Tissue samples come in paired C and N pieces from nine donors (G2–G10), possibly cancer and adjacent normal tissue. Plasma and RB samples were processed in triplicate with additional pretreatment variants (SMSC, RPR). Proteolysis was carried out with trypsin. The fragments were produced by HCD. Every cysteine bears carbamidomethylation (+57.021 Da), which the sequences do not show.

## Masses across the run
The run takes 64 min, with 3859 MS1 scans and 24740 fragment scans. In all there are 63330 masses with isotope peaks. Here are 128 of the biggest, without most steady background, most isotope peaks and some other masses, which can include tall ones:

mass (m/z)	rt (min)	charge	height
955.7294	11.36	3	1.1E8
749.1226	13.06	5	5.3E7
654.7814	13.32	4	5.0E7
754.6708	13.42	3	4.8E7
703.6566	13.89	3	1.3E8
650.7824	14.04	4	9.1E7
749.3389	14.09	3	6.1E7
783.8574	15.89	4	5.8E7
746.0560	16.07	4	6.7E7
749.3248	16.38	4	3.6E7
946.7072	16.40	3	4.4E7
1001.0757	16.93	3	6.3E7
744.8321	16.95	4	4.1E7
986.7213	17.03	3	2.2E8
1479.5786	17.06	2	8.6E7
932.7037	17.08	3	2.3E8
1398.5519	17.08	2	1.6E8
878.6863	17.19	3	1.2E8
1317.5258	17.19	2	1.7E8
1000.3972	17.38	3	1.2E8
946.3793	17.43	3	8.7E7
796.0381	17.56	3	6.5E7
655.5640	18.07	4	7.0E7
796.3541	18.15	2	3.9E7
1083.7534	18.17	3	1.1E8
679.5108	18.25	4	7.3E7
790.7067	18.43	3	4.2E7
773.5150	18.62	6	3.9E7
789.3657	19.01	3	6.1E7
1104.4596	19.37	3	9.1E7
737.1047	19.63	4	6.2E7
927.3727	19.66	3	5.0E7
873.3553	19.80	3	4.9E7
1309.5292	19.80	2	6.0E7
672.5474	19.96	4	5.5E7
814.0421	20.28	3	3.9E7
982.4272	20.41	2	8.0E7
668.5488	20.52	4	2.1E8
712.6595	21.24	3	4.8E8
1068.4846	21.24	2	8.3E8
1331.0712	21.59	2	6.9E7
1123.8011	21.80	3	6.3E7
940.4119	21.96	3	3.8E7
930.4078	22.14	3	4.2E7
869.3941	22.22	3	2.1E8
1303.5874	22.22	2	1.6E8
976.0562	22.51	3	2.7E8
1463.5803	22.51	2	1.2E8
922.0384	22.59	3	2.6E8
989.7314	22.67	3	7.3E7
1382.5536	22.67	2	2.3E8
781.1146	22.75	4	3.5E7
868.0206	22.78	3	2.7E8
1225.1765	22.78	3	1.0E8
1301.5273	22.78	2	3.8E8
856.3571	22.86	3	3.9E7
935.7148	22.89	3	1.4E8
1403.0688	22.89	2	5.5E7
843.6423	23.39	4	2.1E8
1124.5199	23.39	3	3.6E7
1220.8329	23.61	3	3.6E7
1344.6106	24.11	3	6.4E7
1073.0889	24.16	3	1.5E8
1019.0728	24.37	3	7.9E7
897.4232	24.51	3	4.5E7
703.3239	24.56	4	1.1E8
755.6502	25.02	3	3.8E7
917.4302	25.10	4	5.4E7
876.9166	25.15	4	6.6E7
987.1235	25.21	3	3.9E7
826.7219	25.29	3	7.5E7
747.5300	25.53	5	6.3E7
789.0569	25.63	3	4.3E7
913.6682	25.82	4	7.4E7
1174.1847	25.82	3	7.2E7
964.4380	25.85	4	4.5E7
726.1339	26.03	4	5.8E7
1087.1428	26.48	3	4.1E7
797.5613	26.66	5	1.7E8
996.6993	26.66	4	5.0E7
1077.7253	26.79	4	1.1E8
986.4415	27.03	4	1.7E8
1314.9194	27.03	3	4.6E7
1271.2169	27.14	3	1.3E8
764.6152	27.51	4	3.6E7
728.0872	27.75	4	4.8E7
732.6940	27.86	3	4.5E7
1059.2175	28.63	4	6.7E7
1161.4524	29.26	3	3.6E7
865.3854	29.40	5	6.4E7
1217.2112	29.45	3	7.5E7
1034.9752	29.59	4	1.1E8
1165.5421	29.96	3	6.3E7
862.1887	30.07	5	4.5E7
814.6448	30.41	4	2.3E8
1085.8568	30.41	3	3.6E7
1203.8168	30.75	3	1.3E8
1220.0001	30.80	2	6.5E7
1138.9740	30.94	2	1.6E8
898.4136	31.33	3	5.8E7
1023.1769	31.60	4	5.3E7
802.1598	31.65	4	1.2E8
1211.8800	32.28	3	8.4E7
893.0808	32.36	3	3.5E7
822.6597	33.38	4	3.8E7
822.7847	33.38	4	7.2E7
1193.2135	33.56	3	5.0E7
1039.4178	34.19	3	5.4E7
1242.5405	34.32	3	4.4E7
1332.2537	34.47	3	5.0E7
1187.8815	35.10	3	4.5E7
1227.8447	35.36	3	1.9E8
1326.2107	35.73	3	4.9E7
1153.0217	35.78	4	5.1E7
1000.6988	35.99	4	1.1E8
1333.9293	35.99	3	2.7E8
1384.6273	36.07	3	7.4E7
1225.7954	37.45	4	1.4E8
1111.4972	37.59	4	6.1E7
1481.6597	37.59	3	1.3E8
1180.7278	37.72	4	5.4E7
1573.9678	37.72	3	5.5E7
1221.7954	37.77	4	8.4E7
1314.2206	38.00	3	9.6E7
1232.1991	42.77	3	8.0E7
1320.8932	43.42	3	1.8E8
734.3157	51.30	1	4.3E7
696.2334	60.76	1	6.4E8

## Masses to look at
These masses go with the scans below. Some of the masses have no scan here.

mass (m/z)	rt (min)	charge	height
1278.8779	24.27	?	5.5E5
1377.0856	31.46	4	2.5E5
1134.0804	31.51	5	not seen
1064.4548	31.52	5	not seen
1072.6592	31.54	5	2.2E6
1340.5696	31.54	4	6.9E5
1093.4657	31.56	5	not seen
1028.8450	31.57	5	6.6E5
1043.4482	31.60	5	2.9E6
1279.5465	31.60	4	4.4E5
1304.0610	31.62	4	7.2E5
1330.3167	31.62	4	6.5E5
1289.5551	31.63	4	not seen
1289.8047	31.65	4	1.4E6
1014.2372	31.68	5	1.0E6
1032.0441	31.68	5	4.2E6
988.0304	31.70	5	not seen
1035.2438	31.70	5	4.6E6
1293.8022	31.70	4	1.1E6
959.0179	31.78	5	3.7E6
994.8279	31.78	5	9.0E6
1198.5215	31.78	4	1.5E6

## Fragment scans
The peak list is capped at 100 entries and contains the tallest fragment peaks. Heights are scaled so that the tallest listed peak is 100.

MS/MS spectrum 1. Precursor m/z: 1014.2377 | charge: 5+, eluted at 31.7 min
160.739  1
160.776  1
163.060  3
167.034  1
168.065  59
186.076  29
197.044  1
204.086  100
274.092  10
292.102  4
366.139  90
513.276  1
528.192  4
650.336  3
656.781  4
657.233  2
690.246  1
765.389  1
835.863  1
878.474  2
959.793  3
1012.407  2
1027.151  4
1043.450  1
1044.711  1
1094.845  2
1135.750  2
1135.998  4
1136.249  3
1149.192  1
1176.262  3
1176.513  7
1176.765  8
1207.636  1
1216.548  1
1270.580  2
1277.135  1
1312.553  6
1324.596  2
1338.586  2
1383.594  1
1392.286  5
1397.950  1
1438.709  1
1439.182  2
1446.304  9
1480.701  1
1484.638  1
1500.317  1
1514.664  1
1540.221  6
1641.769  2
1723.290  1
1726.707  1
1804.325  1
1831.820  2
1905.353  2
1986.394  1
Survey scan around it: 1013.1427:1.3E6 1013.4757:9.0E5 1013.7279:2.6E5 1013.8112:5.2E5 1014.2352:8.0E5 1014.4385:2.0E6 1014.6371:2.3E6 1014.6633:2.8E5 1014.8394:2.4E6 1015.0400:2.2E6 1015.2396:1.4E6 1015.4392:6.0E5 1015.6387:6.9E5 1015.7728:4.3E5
Putative peptide: AEIHGGSLINLTWTAPGDDYDHGTAHK, glycosylated (about 2191 Da of glycan, composition uncertain)
Chance of being right: 90%
Fragment assignments: HexNAc-2H2O oxonium at 168.065 | HexNAc-H2O oxonium at 186.076 | HexNAc oxonium at 204.086 | HexHexNAc oxonium at 366.139 | y5 at 513.276 | Hex2HexNAc oxonium at 528.192 | y6 at 650.336 | y12 2+ at 656.781 | b8 at 765.389 | y15 2+ at 835.863 | b9 at 878.474 | Y1 3+ at 1027.151 | y9 at 1043.450 | Y2 3+ at 1094.845 | y12 at 1312.553 | y13 at 1383.594 | y14 at 1484.638 | Y1 2+ at 1540.221 | Y2 2+ at 1641.769

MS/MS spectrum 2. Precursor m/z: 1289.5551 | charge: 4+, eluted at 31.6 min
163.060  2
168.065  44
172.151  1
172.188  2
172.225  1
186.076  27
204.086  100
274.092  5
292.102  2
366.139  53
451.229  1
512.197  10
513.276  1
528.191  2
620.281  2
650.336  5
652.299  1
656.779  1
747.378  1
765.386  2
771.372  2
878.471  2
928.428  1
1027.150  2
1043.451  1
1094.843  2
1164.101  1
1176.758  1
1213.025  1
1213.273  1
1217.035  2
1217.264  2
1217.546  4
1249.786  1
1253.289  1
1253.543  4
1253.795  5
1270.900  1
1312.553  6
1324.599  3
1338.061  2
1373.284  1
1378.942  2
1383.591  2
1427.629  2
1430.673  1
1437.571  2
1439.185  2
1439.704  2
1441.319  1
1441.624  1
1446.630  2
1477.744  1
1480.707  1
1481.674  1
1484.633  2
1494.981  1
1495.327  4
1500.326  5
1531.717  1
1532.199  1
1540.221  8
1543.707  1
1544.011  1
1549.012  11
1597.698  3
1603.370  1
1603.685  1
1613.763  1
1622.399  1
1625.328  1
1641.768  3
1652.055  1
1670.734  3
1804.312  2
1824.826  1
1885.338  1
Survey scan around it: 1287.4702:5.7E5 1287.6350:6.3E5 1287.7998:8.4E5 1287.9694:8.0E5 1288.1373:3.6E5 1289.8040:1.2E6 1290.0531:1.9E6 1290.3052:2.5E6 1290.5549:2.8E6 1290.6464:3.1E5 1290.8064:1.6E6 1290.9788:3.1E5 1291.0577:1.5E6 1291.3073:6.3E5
Putative peptide: AEIHGGSLINLTWTAPGDDYDHGTAHK, glycosylated (about 2279 Da of glycan, composition uncertain)
Chance of being right: 90%
Fragment assignments: HexNAc-2H2O oxonium at 168.065 | HexNAc-H2O oxonium at 186.076 | HexNAc oxonium at 204.086 | NeuAc-H2O oxonium at 274.092 | NeuAc oxonium at 292.102 | HexHexNAc oxonium at 366.139 | b4 at 451.229 | y5 at 513.276 | Hex2HexNAc oxonium at 528.191 | y6 at 650.336 | b7 at 652.299 | y12 2+ at 656.779 | b8 at 765.386 | y21 3+ at 771.372 | b9 at 878.471 | y8 at 928.428 | Y1 3+ at 1027.150 | y9 at 1043.451 | Y2 3+ at 1094.843 | y12 at 1312.553 | y13 at 1383.591 | y14 at 1484.633 | Y1 2+ at 1540.221 | Y2 2+ at 1641.768

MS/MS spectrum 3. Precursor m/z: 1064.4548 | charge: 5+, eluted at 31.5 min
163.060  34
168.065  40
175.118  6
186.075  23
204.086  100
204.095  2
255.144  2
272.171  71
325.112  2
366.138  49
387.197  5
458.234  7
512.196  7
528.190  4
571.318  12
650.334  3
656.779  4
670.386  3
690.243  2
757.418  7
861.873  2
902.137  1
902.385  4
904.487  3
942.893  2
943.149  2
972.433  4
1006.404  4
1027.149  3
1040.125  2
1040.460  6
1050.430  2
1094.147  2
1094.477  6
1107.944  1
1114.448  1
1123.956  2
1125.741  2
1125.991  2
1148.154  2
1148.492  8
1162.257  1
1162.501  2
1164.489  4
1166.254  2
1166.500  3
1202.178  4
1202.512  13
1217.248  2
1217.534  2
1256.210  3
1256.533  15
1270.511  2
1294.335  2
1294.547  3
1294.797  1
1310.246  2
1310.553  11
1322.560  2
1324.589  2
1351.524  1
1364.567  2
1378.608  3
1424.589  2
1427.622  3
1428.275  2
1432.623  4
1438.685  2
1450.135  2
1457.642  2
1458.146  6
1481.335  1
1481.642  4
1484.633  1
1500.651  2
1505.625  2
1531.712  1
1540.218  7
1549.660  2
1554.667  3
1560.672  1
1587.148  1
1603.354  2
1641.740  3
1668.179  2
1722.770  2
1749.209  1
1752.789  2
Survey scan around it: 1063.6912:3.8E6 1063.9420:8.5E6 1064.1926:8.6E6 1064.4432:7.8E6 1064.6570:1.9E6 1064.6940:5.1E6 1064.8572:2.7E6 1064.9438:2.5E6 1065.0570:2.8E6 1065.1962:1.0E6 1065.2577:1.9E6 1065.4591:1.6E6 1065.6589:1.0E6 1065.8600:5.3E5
Putative peptide: no confident match

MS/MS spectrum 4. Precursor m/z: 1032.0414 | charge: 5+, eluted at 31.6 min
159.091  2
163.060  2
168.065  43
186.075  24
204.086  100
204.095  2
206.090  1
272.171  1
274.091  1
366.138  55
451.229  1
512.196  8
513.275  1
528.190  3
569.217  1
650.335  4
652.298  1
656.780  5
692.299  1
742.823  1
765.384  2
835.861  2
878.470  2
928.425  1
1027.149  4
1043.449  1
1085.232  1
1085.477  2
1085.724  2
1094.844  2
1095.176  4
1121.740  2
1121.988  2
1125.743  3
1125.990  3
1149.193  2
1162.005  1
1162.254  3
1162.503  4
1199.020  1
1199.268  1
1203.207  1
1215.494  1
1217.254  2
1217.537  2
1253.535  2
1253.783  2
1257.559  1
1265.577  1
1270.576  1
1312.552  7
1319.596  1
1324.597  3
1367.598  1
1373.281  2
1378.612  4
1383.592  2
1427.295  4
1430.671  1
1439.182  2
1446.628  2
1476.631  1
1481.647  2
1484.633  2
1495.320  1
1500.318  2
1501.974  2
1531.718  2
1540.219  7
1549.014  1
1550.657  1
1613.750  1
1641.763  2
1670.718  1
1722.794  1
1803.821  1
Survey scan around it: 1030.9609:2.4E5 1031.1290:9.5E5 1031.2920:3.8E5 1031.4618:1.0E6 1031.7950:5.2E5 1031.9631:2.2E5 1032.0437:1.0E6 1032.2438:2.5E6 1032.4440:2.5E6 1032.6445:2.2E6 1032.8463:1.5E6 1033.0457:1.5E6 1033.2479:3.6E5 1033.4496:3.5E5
Putative peptide: AEIHGGSLINLTWTAPGDDYDHGTAHK plus an N-glycan near 2280 Da; its composition is open
Chance of being right: 90%
Fragment assignments: imm W at 159.091 | HexNAc-2H2O oxonium at 168.065 | HexNAc-H2O oxonium at 186.075 | HexNAc oxonium at 204.086 | HexHexNAc oxonium at 366.138 | b4 at 451.229 | HexHexNAcFuc oxonium at 512.196 | y5 at 513.275 | Hex2HexNAc oxonium at 528.190 | y6 at 650.335 | b7 at 652.298 | y12 2+ at 656.780 | y13 2+ at 692.299 | y14 2+ at 742.823 | b8 at 765.384 | y15 2+ at 835.861 | b9 at 878.470 | y8 at 928.425 | Y1 3+ at 1027.149 | y9 at 1043.449 | Y2 3+ at 1094.844 | Y2 3+ M+1 at 1095.176 | y11 at 1215.494 | y12 at 1312.552 | y13 at 1383.592 | y14 at 1484.633 | Y1 2+ at 1540.219 | Y2 2+ at 1641.763 | y15 at 1670.718 | Y3 2+ at 1722.794 | Y4 2+ at 1803.821

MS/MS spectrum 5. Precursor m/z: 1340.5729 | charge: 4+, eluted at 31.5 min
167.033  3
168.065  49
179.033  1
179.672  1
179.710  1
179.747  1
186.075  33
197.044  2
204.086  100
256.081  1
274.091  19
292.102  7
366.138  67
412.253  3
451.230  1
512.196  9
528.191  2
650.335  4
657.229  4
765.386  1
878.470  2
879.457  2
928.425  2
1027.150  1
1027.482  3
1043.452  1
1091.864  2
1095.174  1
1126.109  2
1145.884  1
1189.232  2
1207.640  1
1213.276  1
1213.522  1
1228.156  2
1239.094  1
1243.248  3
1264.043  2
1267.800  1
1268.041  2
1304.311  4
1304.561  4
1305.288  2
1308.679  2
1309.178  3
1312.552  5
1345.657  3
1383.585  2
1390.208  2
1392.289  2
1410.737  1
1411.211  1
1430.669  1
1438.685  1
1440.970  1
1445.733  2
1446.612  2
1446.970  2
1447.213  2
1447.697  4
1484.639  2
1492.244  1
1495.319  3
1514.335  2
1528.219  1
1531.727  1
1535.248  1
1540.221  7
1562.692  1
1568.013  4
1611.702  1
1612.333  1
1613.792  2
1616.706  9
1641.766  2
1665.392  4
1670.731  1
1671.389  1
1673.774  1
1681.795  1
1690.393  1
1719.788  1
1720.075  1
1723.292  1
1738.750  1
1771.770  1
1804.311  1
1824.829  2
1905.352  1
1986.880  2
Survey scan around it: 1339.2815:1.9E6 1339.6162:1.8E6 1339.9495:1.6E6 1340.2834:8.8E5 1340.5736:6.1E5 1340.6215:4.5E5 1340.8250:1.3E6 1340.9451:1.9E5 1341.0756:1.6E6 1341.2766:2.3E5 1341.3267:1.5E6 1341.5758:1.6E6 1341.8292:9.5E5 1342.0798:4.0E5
Putative peptide: AEIHGGSLINLTWTAPGDDYDHGTAHK, glycosylated (about 2483 Da of glycan, composition uncertain)
Chance of being right: 90%
Fragment assignments: HexNAc-2H2O oxonium at 168.065 | HexNAc-H2O oxonium at 186.075 | HexNAc oxonium at 204.086 | HexHexNAc oxonium at 366.138 | b4 at 451.230 | HexHexNAcFuc oxonium at 512.196 | Hex2HexNAc oxonium at 528.191 | y6 at 650.335 | b8 at 765.386 | b9 at 878.470 | y8 at 928.425 | Y1 3+ at 1027.150 | Y1 3+ M+1 at 1027.482 | y9 at 1043.452 | y12 at 1312.552 | y13 at 1383.585 | Y0 2+ at 1438.685 | y14 at 1484.639 | Y1 2+ at 1540.221 | Y2 2+ at 1641.766 | y15 at 1670.731 | y16 at 1771.770

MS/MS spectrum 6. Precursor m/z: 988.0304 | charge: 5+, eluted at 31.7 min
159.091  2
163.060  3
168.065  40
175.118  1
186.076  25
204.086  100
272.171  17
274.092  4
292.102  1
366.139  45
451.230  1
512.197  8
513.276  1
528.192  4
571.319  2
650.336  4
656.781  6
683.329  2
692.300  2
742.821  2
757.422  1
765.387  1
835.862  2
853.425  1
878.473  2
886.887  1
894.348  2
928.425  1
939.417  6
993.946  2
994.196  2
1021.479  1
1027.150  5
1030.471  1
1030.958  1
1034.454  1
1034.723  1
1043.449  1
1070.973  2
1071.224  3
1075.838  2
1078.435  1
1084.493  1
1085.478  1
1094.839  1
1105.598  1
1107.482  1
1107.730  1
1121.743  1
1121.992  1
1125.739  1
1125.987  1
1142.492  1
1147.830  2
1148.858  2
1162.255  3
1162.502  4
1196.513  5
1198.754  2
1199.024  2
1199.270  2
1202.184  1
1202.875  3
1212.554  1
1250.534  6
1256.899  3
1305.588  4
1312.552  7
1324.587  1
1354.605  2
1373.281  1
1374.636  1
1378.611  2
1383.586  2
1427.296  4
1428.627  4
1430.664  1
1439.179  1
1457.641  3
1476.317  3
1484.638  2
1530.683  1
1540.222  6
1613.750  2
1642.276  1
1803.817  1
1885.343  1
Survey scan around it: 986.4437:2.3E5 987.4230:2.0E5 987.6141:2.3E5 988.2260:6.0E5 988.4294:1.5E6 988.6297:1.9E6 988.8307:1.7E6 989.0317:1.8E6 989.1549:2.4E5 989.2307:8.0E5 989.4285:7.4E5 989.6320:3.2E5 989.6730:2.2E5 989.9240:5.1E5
Putative peptide: AEIHGGSLIN(HexNAc4Hex5Fuc1NeuAc1)LTWTAPGDDYDHGTAHK
Chance of being right: 90%
Fragment assignments: imm W at 159.091 | HexNAc-2H2O oxonium at 168.065 | HexNAc-H2O oxonium at 186.076 | HexNAc oxonium at 204.086 | NeuAc-H2O oxonium at 274.092 | NeuAc oxonium at 292.102 | HexHexNAc oxonium at 366.139 | b4 at 451.230 | HexHexNAcFuc oxonium at 512.197 | y5 at 513.276 | Hex2HexNAc oxonium at 528.192 | y6 at 650.336 | y12 2+ at 656.781 | y13 2+ at 692.300 | y14 2+ at 742.821 | b8 at 765.387 | y15 2+ at 835.862 | b9 at 878.473 | y8 at 928.425 | Y1 3+ at 1027.150 | y9 at 1043.449 | Y1+Fuc 3+ at 1075.838 | Y2 3+ at 1094.839 | b11 at 1105.598 | Y3 3+ at 1148.858 | Y4 3+ at 1202.875 | Y5 3+ at 1256.899 | y12 at 1312.552 | y13 at 1383.586 | y14 at 1484.638 | Y1 2+ at 1540.222 | Y4 2+ at 1803.817

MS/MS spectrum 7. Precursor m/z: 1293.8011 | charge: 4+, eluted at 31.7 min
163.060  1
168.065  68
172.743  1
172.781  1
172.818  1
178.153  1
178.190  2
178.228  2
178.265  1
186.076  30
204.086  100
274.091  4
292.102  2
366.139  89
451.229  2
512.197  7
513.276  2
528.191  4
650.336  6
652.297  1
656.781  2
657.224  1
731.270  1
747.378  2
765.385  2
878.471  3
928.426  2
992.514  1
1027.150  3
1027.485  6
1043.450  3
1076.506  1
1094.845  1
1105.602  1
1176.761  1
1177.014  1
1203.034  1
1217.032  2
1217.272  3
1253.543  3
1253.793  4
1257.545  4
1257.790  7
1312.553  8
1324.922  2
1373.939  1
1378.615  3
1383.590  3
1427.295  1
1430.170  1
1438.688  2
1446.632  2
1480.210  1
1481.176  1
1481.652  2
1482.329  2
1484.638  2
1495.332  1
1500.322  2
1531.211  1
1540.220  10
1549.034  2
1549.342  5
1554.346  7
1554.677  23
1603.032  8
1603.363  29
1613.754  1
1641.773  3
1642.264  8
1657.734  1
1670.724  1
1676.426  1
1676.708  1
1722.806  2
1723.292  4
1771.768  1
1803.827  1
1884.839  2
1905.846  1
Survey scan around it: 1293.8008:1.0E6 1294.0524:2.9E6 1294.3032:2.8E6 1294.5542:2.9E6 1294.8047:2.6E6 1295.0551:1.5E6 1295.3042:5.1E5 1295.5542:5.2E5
Putative peptide: AEIHGGSLINLTWTAPGDDYDHGTAHK plus an N-glycan near 2296 Da; its composition is open
Chance of being right: 90%
Fragment assignments: HexNAc-2H2O oxonium at 168.065 | HexNAc-H2O oxonium at 186.076 | HexNAc oxonium at 204.086 | HexHexNAc oxonium at 366.139 | b4 at 451.229 | HexHexNAcFuc oxonium at 512.197 | y5 at 513.276 | Hex2HexNAc oxonium at 528.191 | y6 at 650.336 | b7 at 652.297 | y12 2+ at 656.781 | b8 at 765.385 | b9 at 878.471 | y8 at 928.426 | b10 at 992.514 | Y1 3+ at 1027.150 | Y1 3+ M+1 at 1027.485 | y9 at 1043.450 | Y2 3+ at 1094.845 | b11 at 1105.602 | y12 at 1312.553 | y13 at 1383.590 | Y0 2+ at 1438.688 | y14 at 1484.638 | Y1 2+ at 1540.220 | Y2 2+ at 1641.773 | Y2 2+ M+1 at 1642.264 | y15 at 1670.724 | y16 at 1771.768 | Y4 2+ at 1803.827 | y17 at 1884.839

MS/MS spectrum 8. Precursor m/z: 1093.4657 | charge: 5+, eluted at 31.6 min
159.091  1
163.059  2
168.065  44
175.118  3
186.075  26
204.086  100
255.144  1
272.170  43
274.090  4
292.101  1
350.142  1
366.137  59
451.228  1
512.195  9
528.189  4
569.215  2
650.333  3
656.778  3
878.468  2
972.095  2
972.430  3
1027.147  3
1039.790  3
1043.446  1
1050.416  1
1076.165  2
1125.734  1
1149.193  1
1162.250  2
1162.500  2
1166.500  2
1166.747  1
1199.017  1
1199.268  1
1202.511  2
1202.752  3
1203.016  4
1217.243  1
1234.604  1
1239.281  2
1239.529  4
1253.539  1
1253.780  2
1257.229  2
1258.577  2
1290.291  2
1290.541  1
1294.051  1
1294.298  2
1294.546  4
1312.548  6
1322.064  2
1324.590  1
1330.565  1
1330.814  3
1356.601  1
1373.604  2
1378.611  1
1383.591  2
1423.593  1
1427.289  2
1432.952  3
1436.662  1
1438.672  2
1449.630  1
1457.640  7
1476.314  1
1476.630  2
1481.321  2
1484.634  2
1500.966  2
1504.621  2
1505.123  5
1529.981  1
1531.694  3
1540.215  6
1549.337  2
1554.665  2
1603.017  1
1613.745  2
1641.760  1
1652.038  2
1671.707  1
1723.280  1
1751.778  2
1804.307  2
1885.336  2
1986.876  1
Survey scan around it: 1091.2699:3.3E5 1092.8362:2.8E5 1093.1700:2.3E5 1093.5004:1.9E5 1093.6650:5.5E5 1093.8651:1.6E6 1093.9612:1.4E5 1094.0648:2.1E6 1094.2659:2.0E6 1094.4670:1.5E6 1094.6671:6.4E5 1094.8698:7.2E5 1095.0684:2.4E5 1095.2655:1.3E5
Putative peptide: AEIHGGSLIN(HexNAc5Hex7Fuc1NeuAc1)LTWTAPGDDYDHGTAHK
Chance of being right: 90%
Fragment assignments: imm W at 159.091 | HexNAc-2H2O oxonium at 168.065 | HexNAc-H2O oxonium at 186.075 | HexNAc oxonium at 204.086 | NeuAc-H2O oxonium at 274.090 | NeuAc oxonium at 292.101 | HexHexNAc oxonium at 366.137 | b4 at 451.228 | HexHexNAcFuc oxonium at 512.195 | Hex2HexNAc oxonium at 528.189 | y6 at 650.333 | y12 2+ at 656.778 | b9 at 878.468 | Y1 3+ at 1027.147 | y9 at 1043.446 | y12-H2O at 1294.546 | y12 at 1312.548 | y13 at 1383.591 | Y0 2+ at 1438.672 | y14 at 1484.634 | Y1 2+ at 1540.215 | Y2 2+ at 1641.760

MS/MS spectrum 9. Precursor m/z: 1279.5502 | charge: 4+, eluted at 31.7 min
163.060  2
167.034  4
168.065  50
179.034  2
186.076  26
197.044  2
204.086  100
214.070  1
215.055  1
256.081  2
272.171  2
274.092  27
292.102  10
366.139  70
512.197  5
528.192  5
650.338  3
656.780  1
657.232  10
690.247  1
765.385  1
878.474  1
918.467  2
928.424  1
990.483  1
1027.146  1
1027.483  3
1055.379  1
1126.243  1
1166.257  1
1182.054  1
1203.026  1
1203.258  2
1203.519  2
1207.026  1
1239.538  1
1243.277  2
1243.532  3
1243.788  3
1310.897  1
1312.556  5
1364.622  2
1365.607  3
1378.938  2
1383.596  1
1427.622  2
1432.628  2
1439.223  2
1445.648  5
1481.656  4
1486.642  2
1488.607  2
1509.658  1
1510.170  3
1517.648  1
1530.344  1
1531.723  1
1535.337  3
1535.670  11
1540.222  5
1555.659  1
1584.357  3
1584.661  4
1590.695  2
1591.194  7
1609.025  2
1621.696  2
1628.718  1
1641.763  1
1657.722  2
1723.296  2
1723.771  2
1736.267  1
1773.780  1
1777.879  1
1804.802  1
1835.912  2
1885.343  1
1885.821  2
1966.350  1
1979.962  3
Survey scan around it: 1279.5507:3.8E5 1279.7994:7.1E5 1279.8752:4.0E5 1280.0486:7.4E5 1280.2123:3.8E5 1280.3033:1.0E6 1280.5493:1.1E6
Putative peptide: AEIHGGSLINLTWTAPGDDYDHGTAHK plus an N-glycan near 2239 Da; its composition is open
Chance of being right: 90%
Fragment assignments: HexNAc-2H2O oxonium at 168.065 | HexNAc-H2O oxonium at 186.076 | HexNAc oxonium at 204.086 | HexHexNAc oxonium at 366.139 | HexHexNAcFuc oxonium at 512.197 | Hex2HexNAc oxonium at 528.192 | y6 at 650.338 | y12 2+ at 656.780 | b8 at 765.385 | b9 at 878.474 | y8 at 928.424 | Y1 3+ at 1027.146 | Y1 3+ M+1 at 1027.483 | y12 at 1312.556 | y13 at 1383.596 | Y1 2+ at 1540.222 | Y2 2+ at 1641.763

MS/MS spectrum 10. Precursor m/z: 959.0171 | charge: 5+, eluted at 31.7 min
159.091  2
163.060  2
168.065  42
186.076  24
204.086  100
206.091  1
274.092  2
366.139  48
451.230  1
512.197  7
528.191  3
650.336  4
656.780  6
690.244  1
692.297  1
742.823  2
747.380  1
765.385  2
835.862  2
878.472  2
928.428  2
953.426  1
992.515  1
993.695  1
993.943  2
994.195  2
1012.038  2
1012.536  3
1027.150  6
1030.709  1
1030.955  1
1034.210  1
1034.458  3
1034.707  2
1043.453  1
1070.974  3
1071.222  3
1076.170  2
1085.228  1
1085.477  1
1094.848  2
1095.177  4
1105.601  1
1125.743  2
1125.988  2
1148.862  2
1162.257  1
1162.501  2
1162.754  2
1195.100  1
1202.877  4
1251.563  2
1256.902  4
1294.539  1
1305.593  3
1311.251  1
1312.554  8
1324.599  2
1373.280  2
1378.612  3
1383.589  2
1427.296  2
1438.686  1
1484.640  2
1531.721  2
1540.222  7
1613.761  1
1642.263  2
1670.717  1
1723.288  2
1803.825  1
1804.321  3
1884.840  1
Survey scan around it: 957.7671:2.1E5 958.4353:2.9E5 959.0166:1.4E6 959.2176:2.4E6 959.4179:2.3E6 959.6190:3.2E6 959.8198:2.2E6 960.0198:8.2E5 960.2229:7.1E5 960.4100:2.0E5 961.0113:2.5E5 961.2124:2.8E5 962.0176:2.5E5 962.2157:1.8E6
Putative peptide: AEIHGGSLINLTWTAPGDDYDHGTAHK, glycosylated (about 1915 Da of glycan, composition uncertain)
Chance of being right: 90%
Fragment assignments: imm W at 159.091 | HexNAc-2H2O oxonium at 168.065 | HexNAc-H2O oxonium at 186.076 | HexNAc oxonium at 204.086 | HexHexNAc oxonium at 366.139 | b4 at 451.230 | HexHexNAcFuc oxonium at 512.197 | Hex2HexNAc oxonium at 528.191 | y6 at 650.336 | y12 2+ at 656.780 | y13 2+ at 692.297 | y14 2+ at 742.823 | b8 at 765.385 | y15 2+ at 835.862 | b9 at 878.472 | y8 at 928.428 | b10 at 992.515 | Y1 3+ at 1027.150 | y9 at 1043.453 | Y2 3+ at 1094.848 | Y2 3+ M+1 at 1095.177 | b11 at 1105.601 | Y3 3+ at 1148.862 | Y4 3+ at 1202.877 | Y5 3+ at 1256.902 | y12-H2O at 1294.539 | y12 at 1312.554 | y13 at 1383.589 | Y0 2+ at 1438.686 | y14 at 1484.640 | Y1 2+ at 1540.222 | y15 at 1670.717 | Y4 2+ at 1803.825 | Y4 2+ M+1 at 1804.321 | y17 at 1884.840

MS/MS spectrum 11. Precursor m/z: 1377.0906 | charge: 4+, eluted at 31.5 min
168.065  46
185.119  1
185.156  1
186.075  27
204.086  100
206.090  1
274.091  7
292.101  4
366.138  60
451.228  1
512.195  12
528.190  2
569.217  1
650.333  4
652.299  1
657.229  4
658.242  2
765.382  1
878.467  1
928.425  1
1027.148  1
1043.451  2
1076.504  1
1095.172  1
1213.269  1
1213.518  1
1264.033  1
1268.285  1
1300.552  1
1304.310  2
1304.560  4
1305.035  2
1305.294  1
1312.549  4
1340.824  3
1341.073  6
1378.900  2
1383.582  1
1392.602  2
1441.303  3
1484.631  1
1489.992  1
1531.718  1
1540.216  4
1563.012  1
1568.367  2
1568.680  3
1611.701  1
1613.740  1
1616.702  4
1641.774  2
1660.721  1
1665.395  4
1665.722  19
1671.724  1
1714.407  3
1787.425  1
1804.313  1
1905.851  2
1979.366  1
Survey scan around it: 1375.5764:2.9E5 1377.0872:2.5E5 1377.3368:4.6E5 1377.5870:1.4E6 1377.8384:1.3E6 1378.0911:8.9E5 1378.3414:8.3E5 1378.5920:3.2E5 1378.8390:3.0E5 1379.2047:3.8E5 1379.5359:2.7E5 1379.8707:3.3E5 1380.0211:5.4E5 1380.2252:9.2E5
Putative peptide: no reliable match

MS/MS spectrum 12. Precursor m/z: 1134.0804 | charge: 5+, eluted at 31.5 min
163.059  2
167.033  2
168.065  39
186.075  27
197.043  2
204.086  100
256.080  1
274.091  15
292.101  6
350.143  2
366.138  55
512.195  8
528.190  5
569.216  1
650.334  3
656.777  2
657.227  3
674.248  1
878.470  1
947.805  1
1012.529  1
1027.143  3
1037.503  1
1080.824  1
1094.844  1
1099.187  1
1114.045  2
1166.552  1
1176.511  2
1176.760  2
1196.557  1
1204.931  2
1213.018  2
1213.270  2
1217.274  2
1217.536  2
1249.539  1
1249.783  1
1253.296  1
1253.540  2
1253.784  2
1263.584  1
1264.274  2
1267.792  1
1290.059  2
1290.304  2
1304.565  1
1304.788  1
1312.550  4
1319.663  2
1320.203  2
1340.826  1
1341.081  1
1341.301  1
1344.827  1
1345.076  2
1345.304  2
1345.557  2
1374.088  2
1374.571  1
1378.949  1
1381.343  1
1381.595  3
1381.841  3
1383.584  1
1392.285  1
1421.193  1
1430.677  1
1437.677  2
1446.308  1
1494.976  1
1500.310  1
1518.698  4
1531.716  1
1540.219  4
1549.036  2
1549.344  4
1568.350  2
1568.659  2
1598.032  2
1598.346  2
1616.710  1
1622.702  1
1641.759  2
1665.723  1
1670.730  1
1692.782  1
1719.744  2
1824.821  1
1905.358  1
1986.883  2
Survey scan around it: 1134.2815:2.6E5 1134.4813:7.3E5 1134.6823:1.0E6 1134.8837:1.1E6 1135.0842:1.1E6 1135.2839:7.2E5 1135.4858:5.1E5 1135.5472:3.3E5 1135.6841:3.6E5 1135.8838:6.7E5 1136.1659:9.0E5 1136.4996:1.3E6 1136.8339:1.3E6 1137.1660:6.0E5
Putative peptide: no peptide assigned

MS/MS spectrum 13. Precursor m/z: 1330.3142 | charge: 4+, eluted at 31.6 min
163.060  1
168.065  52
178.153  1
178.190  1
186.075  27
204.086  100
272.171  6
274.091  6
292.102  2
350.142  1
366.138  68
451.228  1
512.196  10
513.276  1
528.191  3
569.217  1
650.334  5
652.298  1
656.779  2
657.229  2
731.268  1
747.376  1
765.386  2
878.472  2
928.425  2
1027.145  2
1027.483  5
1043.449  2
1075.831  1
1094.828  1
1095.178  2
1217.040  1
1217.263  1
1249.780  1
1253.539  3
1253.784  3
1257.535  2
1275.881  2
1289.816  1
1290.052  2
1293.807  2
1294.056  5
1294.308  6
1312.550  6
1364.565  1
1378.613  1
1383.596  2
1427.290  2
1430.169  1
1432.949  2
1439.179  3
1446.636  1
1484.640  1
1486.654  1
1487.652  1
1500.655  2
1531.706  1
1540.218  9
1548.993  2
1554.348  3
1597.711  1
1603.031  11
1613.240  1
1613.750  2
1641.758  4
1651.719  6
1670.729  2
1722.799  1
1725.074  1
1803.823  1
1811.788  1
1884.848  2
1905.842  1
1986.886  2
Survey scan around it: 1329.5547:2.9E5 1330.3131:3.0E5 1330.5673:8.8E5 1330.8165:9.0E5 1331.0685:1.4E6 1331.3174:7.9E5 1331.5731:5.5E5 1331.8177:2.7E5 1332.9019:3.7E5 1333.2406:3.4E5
Putative peptide: AEIHGGSLINLTWTAPGDDYDHGTAHK carrying about 2442 Da of N-glycan of unsettled composition
Chance of being right: 90%
Fragment assignments: HexNAc-2H2O oxonium at 168.065 | HexNAc-H2O oxonium at 186.075 | HexNAc oxonium at 204.086 | HexHexNAc oxonium at 366.138 | b4 at 451.228 | HexHexNAcFuc oxonium at 512.196 | y5 at 513.276 | Hex2HexNAc oxonium at 528.191 | y6 at 650.334 | b7 at 652.298 | y12 2+ at 656.779 | b8 at 765.386 | b9 at 878.472 | y8 at 928.425 | Y1 3+ at 1027.145 | Y1 3+ M+1 at 1027.483 | y9 at 1043.449 | Y1+Fuc 3+ at 1075.831 | y12 at 1312.550 | y13 at 1383.596 | y14 at 1484.640 | Y1 2+ at 1540.218 | Y1+Fuc 2+ at 1613.240 | Y1+Fuc 2+ M+1 at 1613.750 | Y2 2+ at 1641.758 | y15 at 1670.729 | Y3 2+ at 1722.799 | Y4 2+ at 1803.823 | y17 at 1884.848

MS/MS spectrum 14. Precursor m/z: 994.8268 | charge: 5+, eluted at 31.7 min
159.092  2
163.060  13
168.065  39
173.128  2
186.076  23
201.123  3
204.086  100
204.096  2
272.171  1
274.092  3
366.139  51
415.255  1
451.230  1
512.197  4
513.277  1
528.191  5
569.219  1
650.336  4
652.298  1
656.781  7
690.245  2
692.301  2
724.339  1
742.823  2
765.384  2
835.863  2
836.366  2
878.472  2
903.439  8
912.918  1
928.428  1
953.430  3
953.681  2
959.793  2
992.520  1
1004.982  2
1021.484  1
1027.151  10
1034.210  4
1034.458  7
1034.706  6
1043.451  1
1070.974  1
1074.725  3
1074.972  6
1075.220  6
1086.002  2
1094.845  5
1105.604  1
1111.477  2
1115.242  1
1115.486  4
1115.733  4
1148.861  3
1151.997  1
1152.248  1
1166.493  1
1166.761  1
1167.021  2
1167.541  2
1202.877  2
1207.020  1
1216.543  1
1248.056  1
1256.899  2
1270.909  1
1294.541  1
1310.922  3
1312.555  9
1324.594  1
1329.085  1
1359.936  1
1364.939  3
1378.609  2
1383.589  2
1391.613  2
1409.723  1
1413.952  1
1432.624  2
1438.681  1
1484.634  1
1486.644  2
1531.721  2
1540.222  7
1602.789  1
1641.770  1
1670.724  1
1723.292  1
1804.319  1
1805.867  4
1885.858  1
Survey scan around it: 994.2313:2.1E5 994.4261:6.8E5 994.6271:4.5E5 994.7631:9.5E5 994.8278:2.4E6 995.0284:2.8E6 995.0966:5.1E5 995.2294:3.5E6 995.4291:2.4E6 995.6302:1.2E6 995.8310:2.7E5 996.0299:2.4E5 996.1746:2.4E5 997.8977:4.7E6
Putative peptide: AEIHGGSLIN(HexNAc4Hex7Fuc1)LTWTAPGDDYDHGTAHK isolated at M+1
Chance of being right: 90%
Fragment assignments: imm W at 159.092 | HexNAc-2H2O oxonium at 168.065 | internal SL-CO at 173.128 | HexNAc-H2O oxonium at 186.076 | internal SL at 201.123 | HexNAc oxonium at 204.086 | HexHexNAc oxonium at 366.139 | b4 at 451.230 | HexHexNAcFuc oxonium at 512.197 | y5 at 513.277 | Hex2HexNAc oxonium at 528.191 | y6 at 650.336 | b7 at 652.298 | y12 2+ at 656.781 | y13 2+ at 692.301 | y14 2+ at 742.823 | b8 at 765.384 | y15 2+ at 835.863 | y15 2+ M+1 at 836.366 | b9 at 878.472 | y8 at 928.428 | b10 at 992.520 | Y1 3+ at 1027.151 | y9 at 1043.451 | Y2 3+ at 1094.845 | b11 at 1105.604 | Y3 3+ at 1148.861 | Y4 3+ at 1202.877 | Y5 3+ at 1256.899 | y12-H2O at 1294.541 | y12 at 1312.555 | y13 at 1383.589 | Y0 2+ at 1438.681 | y14 at 1484.634 | Y1 2+ at 1540.222 | Y2 2+ at 1641.770 | y15 at 1670.724

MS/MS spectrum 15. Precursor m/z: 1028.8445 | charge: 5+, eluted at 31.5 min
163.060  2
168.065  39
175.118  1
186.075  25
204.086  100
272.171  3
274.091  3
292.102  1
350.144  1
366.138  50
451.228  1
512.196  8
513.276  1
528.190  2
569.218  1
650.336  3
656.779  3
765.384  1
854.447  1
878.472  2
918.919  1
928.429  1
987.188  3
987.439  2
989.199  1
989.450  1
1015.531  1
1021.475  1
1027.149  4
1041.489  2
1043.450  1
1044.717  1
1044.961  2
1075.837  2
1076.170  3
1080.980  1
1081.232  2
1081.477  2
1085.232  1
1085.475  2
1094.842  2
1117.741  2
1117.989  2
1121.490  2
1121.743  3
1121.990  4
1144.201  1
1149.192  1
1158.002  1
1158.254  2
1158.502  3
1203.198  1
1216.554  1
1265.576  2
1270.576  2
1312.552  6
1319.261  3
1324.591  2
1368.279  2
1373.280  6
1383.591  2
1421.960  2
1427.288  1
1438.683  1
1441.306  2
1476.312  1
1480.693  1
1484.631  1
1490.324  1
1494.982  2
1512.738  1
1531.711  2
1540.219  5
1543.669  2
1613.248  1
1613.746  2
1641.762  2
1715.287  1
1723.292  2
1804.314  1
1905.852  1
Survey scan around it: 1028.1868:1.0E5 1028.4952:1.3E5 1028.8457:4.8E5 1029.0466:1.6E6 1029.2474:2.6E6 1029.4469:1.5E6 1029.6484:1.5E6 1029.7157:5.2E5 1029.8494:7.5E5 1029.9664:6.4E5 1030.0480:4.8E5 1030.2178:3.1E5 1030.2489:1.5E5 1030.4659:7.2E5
Putative peptide: AEIHGGSLIN(HexNAc5Hex5Fuc1NeuAc1)LTWTAPGDDYDHGTAHK isolated at M+1
Chance of being right: 90%
Fragment assignments: HexNAc-2H2O oxonium at 168.065 | HexNAc-H2O oxonium at 186.075 | HexNAc oxonium at 204.086 | NeuAc-H2O oxonium at 274.091 | NeuAc oxonium at 292.102 | HexHexNAc oxonium at 366.138 | b4 at 451.228 | HexHexNAcFuc oxonium at 512.196 | y5 at 513.276 | Hex2HexNAc oxonium at 528.190 | y6 at 650.336 | y12 2+ at 656.779 | b8 at 765.384 | b9 at 878.472 | y8 at 928.429 | Y1 3+ at 1027.149 | y9 at 1043.450 | Y1+Fuc 3+ at 1075.837 | Y1+Fuc 3+ M+1 at 1076.170 | Y2 3+ at 1094.842 | y12 at 1312.552 | y13 at 1383.591 | Y0 2+ at 1438.683 | y14 at 1484.631 | Y1 2+ at 1540.219 | Y1+Fuc 2+ at 1613.248 | Y1+Fuc 2+ M+1 at 1613.746 | Y2 2+ at 1641.762

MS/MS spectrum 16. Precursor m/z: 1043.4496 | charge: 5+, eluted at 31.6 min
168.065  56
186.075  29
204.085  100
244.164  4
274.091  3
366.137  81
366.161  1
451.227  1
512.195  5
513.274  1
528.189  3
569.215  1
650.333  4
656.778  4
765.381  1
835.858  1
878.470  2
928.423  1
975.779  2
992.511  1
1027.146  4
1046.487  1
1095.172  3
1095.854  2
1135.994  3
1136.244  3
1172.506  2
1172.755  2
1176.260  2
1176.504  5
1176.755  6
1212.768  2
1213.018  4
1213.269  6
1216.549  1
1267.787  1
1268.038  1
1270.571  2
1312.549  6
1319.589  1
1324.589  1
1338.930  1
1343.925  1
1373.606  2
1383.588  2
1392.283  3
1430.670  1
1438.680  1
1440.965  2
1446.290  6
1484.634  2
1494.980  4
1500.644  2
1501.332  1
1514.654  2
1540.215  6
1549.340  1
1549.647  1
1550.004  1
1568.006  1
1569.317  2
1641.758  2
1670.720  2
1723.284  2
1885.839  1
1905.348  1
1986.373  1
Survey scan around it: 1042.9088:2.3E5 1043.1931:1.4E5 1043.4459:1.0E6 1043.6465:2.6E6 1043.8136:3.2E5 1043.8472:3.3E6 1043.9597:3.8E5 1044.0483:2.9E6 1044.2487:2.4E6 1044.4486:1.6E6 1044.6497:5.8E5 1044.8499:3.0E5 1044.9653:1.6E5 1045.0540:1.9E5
Putative peptide: AEIHGGSLIN(HexNAc6Hex6Fuc1)LTWTAPGDDYDHGTAHK
Chance of being right: 90%
Fragment assignments: HexNAc-2H2O oxonium at 168.065 | HexNAc-H2O oxonium at 186.075 | HexNAc oxonium at 204.085 | HexHexNAc oxonium at 366.137 | b4 at 451.227 | HexHexNAcFuc oxonium at 512.195 | y5 at 513.274 | Hex2HexNAc oxonium at 528.189 | y6 at 650.333 | y12 2+ at 656.778 | b8 at 765.381 | y15 2+ at 835.858 | b9 at 878.470 | y8 at 928.423 | b10 at 992.511 | Y1 3+ at 1027.146 | y12 at 1312.549 | y13 at 1383.588 | Y0 2+ at 1438.680 | y14 at 1484.634 | Y1 2+ at 1540.215 | Y2 2+ at 1641.758 | y15 at 1670.720

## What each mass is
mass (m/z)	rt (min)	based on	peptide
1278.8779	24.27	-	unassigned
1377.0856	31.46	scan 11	unassigned
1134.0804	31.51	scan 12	unassigned
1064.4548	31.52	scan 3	unassigned
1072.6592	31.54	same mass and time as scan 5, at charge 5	AEIHGGSLINLTWTAPGDDYDHGTAHK, glycosylated (about 2483 Da of glycan, composition uncertain)
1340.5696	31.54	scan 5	AEIHGGSLINLTWTAPGDDYDHGTAHK with an N-glycan of about 2483 Da, composition not settled
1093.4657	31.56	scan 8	AEIHGGSLIN(HexNAc5Hex7Fuc1NeuAc1)LTWTAPGDDYDHGTAHK
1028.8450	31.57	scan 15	AEIHGGSLIN(HexNAc5Hex5Fuc1NeuAc1)LTWTAPGDDYDHGTAHK isolated at M+1
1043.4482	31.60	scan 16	AEIHGGSLIN(HexNAc6Hex6Fuc1)LTWTAPGDDYDHGTAHK
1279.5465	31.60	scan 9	AEIHGGSLINLTWTAPGDDYDHGTAHK plus an N-glycan near 2239 Da; its composition is open
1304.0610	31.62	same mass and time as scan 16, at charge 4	AEIHGGSLIN(HexNAc6Hex6Fuc1)LTWTAPGDDYDHGTAHK
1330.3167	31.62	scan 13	AEIHGGSLINLTWTAPGDDYDHGTAHK plus an N-glycan near 2442 Da; its composition is open
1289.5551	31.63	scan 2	AEIHGGSLINLTWTAPGDDYDHGTAHK plus an N-glycan near 2279 Da; its composition is open
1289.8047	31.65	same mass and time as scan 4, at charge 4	AEIHGGSLINLTWTAPGDDYDHGTAHK plus an N-glycan near 2280 Da; its composition is open
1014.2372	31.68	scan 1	AEIHGGSLINLTWTAPGDDYDHGTAHK carrying about 2191 Da of N-glycan of unsettled composition
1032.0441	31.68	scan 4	AEIHGGSLINLTWTAPGDDYDHGTAHK plus an N-glycan near 2280 Da; its composition is open
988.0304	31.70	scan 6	AEIHGGSLIN(HexNAc4Hex5Fuc1NeuAc1)LTWTAPGDDYDHGTAHK
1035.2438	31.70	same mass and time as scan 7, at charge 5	AEIHGGSLINLTWTAPGDDYDHGTAHK carrying about 2296 Da of N-glycan of unsettled composition
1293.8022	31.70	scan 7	AEIHGGSLINLTWTAPGDDYDHGTAHK, glycosylated (about 2296 Da of glycan, composition uncertain)
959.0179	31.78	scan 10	AEIHGGSLINLTWTAPGDDYDHGTAHK plus an N-glycan near 1915 Da; its composition is open
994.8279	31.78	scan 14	AEIHGGSLIN(HexNAc4Hex7Fuc1)LTWTAPGDDYDHGTAHK isolated at M+1
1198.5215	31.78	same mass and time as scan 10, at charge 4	AEIHGGSLINLTWTAPGDDYDHGTAHK, glycosylated (about 1915 Da of glycan, composition uncertain)